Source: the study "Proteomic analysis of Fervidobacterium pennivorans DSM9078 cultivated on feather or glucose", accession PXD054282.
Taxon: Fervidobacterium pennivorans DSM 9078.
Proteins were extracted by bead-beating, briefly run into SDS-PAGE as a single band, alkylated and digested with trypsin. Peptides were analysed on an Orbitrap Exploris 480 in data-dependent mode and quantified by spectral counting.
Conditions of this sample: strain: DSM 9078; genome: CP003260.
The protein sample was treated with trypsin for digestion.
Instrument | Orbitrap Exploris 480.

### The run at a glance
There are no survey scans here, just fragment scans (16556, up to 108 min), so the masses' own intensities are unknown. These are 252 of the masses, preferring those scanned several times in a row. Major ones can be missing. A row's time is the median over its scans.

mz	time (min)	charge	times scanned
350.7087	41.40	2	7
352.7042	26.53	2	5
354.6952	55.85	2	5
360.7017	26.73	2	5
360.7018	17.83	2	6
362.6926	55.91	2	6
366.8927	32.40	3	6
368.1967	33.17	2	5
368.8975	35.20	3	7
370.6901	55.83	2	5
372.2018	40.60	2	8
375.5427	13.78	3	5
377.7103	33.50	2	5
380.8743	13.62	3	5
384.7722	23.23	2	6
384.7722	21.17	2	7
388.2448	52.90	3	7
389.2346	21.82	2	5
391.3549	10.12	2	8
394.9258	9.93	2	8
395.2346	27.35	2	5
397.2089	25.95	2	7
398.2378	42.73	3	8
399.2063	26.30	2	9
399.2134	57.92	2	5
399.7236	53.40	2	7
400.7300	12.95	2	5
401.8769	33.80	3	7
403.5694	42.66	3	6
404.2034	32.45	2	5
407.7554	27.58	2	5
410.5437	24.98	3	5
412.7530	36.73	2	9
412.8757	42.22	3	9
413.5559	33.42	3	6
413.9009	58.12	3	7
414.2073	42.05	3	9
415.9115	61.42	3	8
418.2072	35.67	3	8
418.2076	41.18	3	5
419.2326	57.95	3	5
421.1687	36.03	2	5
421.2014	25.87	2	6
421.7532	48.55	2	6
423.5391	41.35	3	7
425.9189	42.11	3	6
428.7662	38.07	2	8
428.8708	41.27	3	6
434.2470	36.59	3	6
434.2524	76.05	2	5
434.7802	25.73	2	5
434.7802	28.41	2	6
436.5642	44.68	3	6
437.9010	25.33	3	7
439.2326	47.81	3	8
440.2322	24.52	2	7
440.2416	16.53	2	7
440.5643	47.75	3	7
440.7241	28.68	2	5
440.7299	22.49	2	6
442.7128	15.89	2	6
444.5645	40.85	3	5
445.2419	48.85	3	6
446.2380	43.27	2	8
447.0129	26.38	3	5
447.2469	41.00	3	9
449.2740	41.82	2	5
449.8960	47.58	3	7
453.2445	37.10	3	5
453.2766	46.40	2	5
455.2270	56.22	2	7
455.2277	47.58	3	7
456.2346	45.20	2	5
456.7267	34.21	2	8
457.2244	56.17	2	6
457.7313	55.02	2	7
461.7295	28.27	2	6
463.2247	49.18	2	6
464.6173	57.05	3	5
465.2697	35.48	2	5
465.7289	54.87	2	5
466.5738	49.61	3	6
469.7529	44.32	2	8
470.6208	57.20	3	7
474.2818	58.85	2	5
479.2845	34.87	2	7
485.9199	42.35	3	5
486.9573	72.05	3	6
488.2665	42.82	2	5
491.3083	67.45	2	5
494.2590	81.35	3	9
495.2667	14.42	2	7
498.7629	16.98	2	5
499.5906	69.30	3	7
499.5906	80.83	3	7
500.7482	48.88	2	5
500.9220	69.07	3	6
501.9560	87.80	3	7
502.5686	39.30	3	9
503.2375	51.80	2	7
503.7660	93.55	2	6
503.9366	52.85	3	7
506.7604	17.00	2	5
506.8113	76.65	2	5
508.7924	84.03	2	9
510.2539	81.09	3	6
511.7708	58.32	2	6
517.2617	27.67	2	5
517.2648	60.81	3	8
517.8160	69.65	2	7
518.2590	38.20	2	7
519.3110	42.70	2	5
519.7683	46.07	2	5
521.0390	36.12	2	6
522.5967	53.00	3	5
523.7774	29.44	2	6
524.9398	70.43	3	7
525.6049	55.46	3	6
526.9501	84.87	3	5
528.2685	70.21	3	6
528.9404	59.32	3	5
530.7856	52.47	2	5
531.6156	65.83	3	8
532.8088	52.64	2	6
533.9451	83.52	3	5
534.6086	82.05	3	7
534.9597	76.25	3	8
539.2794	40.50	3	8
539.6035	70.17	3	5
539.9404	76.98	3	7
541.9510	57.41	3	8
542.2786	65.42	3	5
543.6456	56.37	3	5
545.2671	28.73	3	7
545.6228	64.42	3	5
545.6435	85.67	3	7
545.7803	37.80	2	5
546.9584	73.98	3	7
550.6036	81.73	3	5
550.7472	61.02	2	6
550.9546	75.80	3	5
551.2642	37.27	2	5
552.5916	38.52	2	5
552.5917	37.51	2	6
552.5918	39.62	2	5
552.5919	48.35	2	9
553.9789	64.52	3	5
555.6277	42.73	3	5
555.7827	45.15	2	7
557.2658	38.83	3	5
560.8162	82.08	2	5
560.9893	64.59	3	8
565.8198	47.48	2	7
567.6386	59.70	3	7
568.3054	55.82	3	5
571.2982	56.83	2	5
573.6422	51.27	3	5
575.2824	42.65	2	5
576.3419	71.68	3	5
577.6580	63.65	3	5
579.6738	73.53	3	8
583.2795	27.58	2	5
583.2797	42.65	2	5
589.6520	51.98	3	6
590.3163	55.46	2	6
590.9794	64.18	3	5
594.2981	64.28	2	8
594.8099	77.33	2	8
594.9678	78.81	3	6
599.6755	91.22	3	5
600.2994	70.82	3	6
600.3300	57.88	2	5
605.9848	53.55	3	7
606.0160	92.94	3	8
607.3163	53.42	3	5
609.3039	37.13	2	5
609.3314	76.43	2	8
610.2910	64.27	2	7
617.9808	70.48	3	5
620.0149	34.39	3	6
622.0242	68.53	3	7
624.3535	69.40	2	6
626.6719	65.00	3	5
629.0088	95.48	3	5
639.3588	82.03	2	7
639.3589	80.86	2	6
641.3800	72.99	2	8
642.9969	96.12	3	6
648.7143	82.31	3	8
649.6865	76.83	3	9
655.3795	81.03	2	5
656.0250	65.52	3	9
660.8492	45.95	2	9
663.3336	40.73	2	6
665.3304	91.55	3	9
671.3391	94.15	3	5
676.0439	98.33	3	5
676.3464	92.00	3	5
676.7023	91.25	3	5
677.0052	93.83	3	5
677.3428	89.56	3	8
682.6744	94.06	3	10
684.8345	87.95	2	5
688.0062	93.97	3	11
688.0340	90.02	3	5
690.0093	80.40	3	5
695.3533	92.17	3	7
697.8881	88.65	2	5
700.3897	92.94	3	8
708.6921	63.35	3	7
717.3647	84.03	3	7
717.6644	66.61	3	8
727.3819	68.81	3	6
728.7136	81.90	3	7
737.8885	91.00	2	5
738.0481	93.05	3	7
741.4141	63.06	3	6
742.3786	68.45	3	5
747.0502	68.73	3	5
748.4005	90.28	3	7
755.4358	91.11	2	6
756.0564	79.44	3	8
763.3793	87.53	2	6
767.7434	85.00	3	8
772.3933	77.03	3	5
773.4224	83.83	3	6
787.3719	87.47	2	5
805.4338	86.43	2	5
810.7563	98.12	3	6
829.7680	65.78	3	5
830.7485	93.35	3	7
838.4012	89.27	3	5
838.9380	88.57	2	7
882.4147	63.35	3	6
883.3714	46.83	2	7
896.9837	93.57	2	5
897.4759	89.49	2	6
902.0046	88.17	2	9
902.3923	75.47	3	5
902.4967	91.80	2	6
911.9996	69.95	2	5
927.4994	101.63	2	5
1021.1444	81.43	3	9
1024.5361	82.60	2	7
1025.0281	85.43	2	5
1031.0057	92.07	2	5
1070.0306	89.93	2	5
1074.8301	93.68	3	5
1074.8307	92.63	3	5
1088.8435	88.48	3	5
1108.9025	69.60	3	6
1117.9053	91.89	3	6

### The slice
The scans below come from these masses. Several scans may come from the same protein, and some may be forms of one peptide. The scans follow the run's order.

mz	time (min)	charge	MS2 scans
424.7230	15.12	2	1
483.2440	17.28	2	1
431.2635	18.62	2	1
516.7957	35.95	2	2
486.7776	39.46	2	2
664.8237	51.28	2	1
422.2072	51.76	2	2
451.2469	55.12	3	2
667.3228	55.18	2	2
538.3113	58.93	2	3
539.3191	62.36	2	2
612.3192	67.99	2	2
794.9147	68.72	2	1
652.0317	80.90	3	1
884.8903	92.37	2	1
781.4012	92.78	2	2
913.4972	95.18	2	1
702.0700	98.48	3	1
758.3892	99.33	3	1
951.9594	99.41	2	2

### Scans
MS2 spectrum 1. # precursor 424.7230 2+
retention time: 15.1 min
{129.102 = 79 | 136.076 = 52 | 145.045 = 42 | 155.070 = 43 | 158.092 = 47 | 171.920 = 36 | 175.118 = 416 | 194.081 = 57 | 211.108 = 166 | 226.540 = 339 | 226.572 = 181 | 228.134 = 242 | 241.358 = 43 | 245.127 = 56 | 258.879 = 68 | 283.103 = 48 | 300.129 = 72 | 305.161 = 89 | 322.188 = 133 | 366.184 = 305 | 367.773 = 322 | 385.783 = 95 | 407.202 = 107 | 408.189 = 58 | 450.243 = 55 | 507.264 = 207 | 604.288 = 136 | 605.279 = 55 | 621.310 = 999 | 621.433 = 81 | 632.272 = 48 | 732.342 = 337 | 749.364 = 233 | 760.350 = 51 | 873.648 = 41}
Fragment matches:
y1 175.118
y2 322.188
y3 450.243
y4 507.264
y5 621.310
y6 749.364
b2 228.134
y1-NH3 158.092
y2-NH3 305.161
y5-NH3 604.288
y6-NH3 732.342
b2-NH3 211.108
internal QNG 300.129
Match: VQNGQFR
Chance of being right: 99%

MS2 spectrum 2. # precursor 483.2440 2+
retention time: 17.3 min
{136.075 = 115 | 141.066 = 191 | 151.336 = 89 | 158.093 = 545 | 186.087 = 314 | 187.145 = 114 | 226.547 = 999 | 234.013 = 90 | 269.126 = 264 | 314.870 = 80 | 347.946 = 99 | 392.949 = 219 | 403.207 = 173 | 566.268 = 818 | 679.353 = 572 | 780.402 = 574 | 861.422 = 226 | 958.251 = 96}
Fragment matches:
y3 403.207
y4 566.268
y5 679.353
y6 780.402
b2 186.087
b3-H2O 269.126
a2 158.093
imm(Y) 136.075
Match: NATIYNNR
Chance of being right: 99%

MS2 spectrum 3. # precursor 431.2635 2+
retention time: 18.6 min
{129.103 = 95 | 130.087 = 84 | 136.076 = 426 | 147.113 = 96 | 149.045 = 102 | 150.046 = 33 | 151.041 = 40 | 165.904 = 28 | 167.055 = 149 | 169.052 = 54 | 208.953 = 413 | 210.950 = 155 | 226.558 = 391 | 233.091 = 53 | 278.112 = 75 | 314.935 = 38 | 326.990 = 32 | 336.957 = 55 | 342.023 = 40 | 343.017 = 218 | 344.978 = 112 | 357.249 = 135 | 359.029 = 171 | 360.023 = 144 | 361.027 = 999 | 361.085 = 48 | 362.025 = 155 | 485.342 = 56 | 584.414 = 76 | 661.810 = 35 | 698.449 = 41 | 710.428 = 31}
Fragment matches:
y1 147.113
y3 357.249
y4 485.342
y5 584.414
y6 698.449
b2 278.112
y1-H2O 129.103
y1-NH3 130.087
imm(Y) 136.076
Match: YNVKPLK
Chance of being right: 99%

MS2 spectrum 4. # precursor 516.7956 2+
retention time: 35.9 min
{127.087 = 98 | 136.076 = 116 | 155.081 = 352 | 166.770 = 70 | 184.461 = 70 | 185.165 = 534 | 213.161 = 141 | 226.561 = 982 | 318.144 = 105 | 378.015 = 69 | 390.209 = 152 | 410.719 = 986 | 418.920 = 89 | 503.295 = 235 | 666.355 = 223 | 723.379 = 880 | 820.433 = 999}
Fragment matches:
y3 390.209
y4 503.295
y5 666.355
y6 723.379
y7 820.433
y7^2 410.719
b2 213.161
a2 185.165
internal PG-CO 127.087
internal PG 155.081
internal PGY 318.144
imm(Y) 136.076
Match: IVPGYIQSR
Chance of being right: 99%

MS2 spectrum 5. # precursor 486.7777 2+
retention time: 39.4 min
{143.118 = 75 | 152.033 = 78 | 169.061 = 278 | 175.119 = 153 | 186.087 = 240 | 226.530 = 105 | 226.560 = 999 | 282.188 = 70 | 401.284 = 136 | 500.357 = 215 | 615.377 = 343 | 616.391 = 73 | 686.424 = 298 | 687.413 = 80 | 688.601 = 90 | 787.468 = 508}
Fragment matches:
y1 175.119
y3 401.284
y4 500.357
y5 615.377
y6 686.424
y7 787.468
b2 186.087
b2-NH3 169.061
Match: GQTADVLLR
Chance of being right: 99%

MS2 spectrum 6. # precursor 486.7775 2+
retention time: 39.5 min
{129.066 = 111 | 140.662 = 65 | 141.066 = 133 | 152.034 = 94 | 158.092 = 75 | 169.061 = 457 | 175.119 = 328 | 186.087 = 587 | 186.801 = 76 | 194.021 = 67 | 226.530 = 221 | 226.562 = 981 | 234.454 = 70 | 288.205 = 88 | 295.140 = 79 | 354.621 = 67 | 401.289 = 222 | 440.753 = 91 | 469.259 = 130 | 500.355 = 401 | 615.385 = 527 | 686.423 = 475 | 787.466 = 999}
Same precursor as scan 5 and at about the same time. The peaks in common include scan 5's b2, y1, y3, y4, y5, y6 and y7.
Fragment matches:
y1 175.119
y2 288.205
y3 401.289
y4 500.355
y5 615.385
y6 686.423
y7 787.466
b2 186.087
b2-NH3 169.061
a2 158.092
Match: GQTADVLLR
Chance of being right: 99%

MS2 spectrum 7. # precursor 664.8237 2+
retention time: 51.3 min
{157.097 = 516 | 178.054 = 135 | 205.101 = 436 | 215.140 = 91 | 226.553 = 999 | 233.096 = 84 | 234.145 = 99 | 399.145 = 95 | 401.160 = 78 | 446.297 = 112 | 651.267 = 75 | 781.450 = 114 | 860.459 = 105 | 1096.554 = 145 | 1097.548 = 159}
Fragment matches:
y2 234.145
y4 446.297
y7 781.450
y10 1096.554
b2 233.096
a2 205.101
y10 iso1 1097.548
Match: TMDEATAYIVSK
Chance of being right: 90%

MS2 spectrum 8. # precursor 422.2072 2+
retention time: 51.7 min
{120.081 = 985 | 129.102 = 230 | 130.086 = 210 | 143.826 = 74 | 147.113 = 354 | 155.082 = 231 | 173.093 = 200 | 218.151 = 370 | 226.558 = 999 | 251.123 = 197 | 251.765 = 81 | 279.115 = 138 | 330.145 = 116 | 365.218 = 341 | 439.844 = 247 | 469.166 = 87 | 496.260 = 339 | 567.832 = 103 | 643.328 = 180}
Fragment matches:
y1 147.113
y2 218.151
y3 365.218
y4 496.260
y5 643.328
y1-H2O 129.102
y1-NH3 130.086
b3-H2O 330.145
a2 173.093
internal FM-CO 251.123
internal FM 279.115
imm(F) 120.081
Match: EAFMFAK
Chance of being right: 99%

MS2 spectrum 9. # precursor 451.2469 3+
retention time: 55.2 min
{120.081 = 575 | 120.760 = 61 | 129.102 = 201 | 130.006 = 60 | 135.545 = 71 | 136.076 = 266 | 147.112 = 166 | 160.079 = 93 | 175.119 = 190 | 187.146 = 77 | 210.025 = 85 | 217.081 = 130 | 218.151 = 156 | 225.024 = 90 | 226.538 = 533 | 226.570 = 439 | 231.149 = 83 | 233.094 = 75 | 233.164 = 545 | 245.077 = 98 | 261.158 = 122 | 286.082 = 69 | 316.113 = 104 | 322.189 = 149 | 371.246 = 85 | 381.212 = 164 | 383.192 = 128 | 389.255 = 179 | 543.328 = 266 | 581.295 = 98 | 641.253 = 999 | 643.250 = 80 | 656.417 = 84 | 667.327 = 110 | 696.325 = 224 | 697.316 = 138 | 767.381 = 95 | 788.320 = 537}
Fragment matches:
y1 147.112
y2 218.151
y3 381.212
y5 581.295
y6 696.325
b3 389.255
b5 543.328
b6 656.417
y1-H2O 129.102
b3-H2O 371.246
internal DEA 316.113
internal PGLD 383.192
imm(F) 120.081
imm(Y) 136.076
Match: KLFPGLDEAYAK
Chance of being right: 99%

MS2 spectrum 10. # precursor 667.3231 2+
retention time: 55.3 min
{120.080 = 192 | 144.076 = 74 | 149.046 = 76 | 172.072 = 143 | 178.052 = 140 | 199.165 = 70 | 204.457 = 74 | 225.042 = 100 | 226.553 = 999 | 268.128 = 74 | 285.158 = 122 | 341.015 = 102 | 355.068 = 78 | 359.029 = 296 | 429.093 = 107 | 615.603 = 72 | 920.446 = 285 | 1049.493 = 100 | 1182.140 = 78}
Fragment matches:
y8 920.446
y9 1049.493
b2 172.072
b3 285.158
b3-NH3 268.128
a2 144.076
imm(F) 120.080
Match: NGLEPDRDVTFA
Chance of being right: 85%
Alternative assignments: something unlisted [15%]

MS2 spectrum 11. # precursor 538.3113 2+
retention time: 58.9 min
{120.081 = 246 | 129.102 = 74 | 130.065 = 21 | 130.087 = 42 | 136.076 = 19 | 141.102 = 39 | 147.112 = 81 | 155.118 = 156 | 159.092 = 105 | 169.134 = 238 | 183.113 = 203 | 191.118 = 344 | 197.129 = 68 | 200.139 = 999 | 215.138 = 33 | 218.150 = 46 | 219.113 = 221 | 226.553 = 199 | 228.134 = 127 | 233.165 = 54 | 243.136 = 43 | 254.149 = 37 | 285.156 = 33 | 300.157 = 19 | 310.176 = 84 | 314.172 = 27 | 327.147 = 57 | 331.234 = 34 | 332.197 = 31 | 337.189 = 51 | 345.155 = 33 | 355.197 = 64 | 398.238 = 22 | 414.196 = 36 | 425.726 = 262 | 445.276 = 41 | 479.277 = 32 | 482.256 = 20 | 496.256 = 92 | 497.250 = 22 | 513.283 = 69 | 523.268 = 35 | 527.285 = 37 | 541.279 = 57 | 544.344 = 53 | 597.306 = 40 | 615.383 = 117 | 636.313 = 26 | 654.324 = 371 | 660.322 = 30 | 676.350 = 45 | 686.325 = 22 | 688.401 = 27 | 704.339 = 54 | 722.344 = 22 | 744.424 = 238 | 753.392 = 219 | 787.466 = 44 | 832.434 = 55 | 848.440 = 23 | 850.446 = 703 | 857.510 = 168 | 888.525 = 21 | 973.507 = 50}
Fragment matches:
y1 147.112
y2 218.150
y3 331.234
y4 445.276
y5 544.344
y6 615.383
y7 744.424
y8 857.510
b2 219.113
b3 332.197
y1-H2O 129.102
y1-NH3 130.087
y2-H2O 200.139
a2 191.118
internal AVN 285.156
internal EAV 300.157
internal IEA 314.172
internal AVNI 398.238
internal EAVN 414.196
imm(F) 120.081
Match: AFIEAVNIAK
Chance of being right: 99%
Likely co-fragmented peptide: NLPVGTWYK (2+), giving b2 228.134, y2 310.176, y3 496.256, y4 597.306, y5 654.324, y6 753.392, y7 850.446

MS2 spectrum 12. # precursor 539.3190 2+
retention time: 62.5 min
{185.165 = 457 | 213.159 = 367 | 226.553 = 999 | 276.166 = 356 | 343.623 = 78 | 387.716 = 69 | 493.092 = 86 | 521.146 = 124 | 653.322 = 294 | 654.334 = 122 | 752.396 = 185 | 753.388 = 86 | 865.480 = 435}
Fragment matches:
y2 276.166
y5 653.322
y6 752.396
y7 865.480
b2 213.159
a2 185.165
Match: IVLVYVDTR
Chance of being right: 99%

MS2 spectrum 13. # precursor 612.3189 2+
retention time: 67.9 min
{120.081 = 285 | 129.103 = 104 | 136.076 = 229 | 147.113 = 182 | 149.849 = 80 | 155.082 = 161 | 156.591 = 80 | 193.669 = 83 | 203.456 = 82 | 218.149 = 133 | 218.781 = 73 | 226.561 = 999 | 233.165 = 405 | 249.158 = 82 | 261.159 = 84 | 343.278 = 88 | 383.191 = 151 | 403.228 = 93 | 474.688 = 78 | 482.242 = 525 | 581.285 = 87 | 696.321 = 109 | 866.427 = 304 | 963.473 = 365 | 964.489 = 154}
Against scan 9, the neutral mass is about 128.10 Da lighter. The peaks in common include scan 9's y1, y2, y5 and y6. Moved by the same mass: that scan's b3 to 261.159 (b2 here).
Fragment matches:
y1 147.113
y2 218.149
y5 581.285
y6 696.321
y8 866.427
y9 963.473
y9^2 482.242
b2 261.159
y1-H2O 129.103
a2 233.165
internal PG 155.082
internal PGLD 383.191
imm(F) 120.081
imm(Y) 136.076
Match: LFPGLDEAYAK
Chance of being right: 99%

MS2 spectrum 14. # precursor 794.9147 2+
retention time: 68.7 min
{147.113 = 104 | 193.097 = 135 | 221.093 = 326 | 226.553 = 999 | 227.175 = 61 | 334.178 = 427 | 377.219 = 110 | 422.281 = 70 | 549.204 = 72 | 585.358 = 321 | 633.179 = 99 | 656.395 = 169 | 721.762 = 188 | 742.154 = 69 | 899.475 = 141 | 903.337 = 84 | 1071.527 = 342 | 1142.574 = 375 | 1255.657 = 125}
Fragment matches:
y1 147.113
y5 585.358
y6 656.395
y9 899.475
y11 1071.527
y12 1142.574
y13 1255.657
b2 221.093
b3 334.178
a2 193.097
internal IL 227.175
Match: GYILAGDGADAPELVK
Chance of being right: 99%

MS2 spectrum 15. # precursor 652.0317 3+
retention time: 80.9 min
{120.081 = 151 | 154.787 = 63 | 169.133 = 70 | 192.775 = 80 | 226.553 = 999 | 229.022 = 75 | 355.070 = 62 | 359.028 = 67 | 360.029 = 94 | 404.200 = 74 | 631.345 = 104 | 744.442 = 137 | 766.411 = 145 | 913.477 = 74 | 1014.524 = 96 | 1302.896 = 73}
Fragment matches:
y7 766.411
y8 913.477
y9 1014.524
b6 631.345
b7 744.442
imm(F) 120.081
Match: KVNFAALPVTFGANLYTK
Chance of being right: 90%

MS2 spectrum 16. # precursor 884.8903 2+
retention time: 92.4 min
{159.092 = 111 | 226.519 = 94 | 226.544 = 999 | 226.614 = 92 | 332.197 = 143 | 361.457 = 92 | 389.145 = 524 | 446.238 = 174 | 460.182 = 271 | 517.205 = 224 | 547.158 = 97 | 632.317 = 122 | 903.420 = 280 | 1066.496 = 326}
Fragment matches:
y3 332.197
y4 446.238
y5 632.317
y8 903.420
y9 1066.496
b3 389.145
b4 460.182
b5 517.205
imm(W) 159.092
Match: (pyro)-QYNAGWYGDVWNQGK
Chance of being right: 99%

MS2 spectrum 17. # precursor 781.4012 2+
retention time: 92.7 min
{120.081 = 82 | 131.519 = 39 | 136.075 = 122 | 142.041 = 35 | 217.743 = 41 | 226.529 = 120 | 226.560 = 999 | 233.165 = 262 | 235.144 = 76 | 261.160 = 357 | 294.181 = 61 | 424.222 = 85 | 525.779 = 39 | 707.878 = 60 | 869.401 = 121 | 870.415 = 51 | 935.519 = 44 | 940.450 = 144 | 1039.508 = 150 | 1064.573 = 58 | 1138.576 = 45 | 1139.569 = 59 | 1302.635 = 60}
Fragment matches:
y2 294.181
y7 869.401
y9 1039.508
y10 1138.576
b2 261.160
b3 424.222
b10 1139.569
a2 233.165
imm(F) 120.081
imm(Y) 136.075
Match: LFYVVASPDFEFK
Chance of being right: 99%

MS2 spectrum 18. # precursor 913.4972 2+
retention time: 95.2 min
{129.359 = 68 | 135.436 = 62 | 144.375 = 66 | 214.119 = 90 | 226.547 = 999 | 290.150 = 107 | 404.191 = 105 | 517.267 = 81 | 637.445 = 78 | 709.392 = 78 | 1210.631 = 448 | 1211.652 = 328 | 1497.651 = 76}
Fragment matches:
y6 709.392
y11 1210.631
b2 214.119
internal FAA 290.150
internal NFAA 404.191
Match: VNFAALPVTFGANLYTK
Chance of being right: 60%
Alternative assignments: something unlisted [40%]

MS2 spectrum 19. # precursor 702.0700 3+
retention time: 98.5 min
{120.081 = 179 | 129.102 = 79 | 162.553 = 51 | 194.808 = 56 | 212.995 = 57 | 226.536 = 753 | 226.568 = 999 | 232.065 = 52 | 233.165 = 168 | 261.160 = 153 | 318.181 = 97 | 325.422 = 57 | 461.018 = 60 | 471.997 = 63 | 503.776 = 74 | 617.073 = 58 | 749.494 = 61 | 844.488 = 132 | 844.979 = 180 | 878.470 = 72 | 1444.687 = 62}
Fragment matches:
y16^2 844.488
b2 261.160
b3 318.181
y1-H2O 129.102
a2 233.165
imm(F) 120.081
Match: FIGVPGGRIPVVGDFFVISK
Chance of being right: 60%
Alternative assignments: something unlisted [40%]

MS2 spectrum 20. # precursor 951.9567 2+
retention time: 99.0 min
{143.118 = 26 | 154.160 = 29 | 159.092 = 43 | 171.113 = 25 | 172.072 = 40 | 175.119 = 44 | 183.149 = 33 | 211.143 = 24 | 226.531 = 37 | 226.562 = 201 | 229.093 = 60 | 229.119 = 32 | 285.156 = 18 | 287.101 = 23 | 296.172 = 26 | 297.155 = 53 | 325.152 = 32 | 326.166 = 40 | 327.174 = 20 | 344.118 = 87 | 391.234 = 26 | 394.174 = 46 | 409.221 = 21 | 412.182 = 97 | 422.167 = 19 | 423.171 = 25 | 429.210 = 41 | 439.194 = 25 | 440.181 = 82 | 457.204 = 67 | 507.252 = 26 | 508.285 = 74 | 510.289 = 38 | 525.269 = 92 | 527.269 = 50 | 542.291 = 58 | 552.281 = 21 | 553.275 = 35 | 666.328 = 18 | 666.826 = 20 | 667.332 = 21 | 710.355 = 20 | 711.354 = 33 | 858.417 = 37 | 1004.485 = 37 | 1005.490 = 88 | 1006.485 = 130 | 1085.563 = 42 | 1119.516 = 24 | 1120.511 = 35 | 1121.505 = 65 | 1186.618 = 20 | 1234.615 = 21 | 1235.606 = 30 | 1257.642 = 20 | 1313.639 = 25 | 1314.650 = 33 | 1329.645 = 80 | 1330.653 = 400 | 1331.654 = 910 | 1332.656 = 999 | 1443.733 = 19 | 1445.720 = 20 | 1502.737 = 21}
Fragment matches:
y3 391.234
y9 1085.563
y10 1186.618
y11 1257.642
y12 1443.733
imm(W) 159.092
Match: WDGTWATPFYSSLPFK
Chance of being right: 90%

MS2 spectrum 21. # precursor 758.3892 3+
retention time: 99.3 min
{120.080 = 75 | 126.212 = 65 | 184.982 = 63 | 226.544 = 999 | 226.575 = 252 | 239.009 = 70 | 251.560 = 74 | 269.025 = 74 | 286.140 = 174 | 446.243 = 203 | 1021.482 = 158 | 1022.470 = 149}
Fragment matches:
y4 446.243
y8 1021.482
b3 286.140
Match: DGIIGLAEEIQIPEWYPAMK
Chance of being right: 60%
Alternative assignments: something unlisted [40%]

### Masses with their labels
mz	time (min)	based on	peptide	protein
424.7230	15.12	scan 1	VQNGQFR	Amino acid/amide ABC transporter substrate-binding protein, HAAT family (H9UDH3)
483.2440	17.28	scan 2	NATIYNNR	Carbohydrate ABC transporter substrate-binding protein, CUT1 family (H9UBN8)
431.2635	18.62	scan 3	YNVKPLK	Carbohydrate ABC transporter substrate-binding protein, CUT1 family (H9UBN8)
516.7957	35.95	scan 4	IVPGYIQSR	Carbohydrate ABC transporter substrate-binding protein, CUT1 family (H9UBN8)
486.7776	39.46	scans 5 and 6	GQTADVLLR	ABC-type nitrate/sulfonate/bicarbonate transport system, periplasmic component (H9UA81)
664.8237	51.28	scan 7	TMDEATAYIVSK	ABC-type nitrate/sulfonate/bicarbonate transport system, periplasmic component (H9UA81)
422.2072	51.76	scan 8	EAFMFAK	Carbohydrate ABC transporter substrate-binding protein, CUT1 family (H9UBN8)
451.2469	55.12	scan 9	KLFPGLDEAYAK	Carbohydrate ABC transporter substrate-binding protein, CUT1 family (H9UBN8)
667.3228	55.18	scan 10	NGLEPDRDVTFA	ABC-type nitrate/sulfonate/bicarbonate transport system, periplasmic component (H9UA81)
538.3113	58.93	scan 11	AFIEAVNIAK	Carbohydrate ABC transporter substrate-binding protein, CUT1 family (H9UBN8)
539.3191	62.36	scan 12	IVLVYVDTR	Amino acid/amide ABC transporter substrate-binding protein, HAAT family (H9UDH3)
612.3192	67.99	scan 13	LFPGLDEAYAK	Carbohydrate ABC transporter substrate-binding protein, CUT1 family (H9UBN8)
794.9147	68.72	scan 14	GYILAGDGADAPELVK	Amino acid/amide ABC transporter substrate-binding protein, HAAT family (H9UDH3)
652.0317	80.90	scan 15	KVNFAALPVTFGANLYTK	ABC-type nitrate/sulfonate/bicarbonate transport system, periplasmic component (H9UA81)
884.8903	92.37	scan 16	(pyro)-QYNAGWYGDVWNQGK	Carbohydrate ABC transporter substrate-binding protein, CUT1 family (H9UBN8)
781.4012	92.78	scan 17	LFYVVASPDFEFK	ABC-type nitrate/sulfonate/bicarbonate transport system, periplasmic component (H9UA81)
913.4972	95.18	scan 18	VNFAALPVTFGANLYTK (uncertain)	ABC-type nitrate/sulfonate/bicarbonate transport system, periplasmic component (H9UA81), if the peptide is right
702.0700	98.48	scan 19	FIGVPGGRIPVVGDFFVISK (uncertain)	Carbohydrate ABC transporter substrate-binding protein, CUT1 family (H9UBN8), if the peptide is right
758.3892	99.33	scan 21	DGIIGLAEEIQIPEWYPAMK (uncertain)	Carbohydrate ABC transporter substrate-binding protein, CUT1 family (H9UBN8), if the peptide is right
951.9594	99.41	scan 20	WDGTWATPFYSSLPFK	Carbohydrate ABC transporter substrate-binding protein, CUT1 family (H9UBN8)

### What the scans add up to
- Scans 1, 12 and 14: 3 peptides of Amino acid/amide ABC transporter substrate-binding protein, HAAT family (Ferpe_1497, H9UDH3). These scans cover residues 58-66, 235-250 and 353-359 of its 370 residues.
- Scans 2, 3, 4, 8, 9, 11, 13, 16 and 20: 9 peptides of Carbohydrate ABC transporter substrate-binding protein, CUT1 family (Ferpe_0815, H9UBN8). These scans cover residues 113-120, 143-149, 208-217, 236-250, 255-270, 299-305, 346-357 and 368-376 of its 434 residues. Scans 19 and 21 may belong here too.
- Scans 5, 6, 7, 10, 15 and 17: 5 peptides of ABC-type nitrate/sulfonate/bicarbonate transport system, periplasmic component (Ferpe_0283, H9UA81). These scans cover residues 59-88, 102-114, 131-139 and 145-156 of its 312 residues. Scan 18 may belong here too.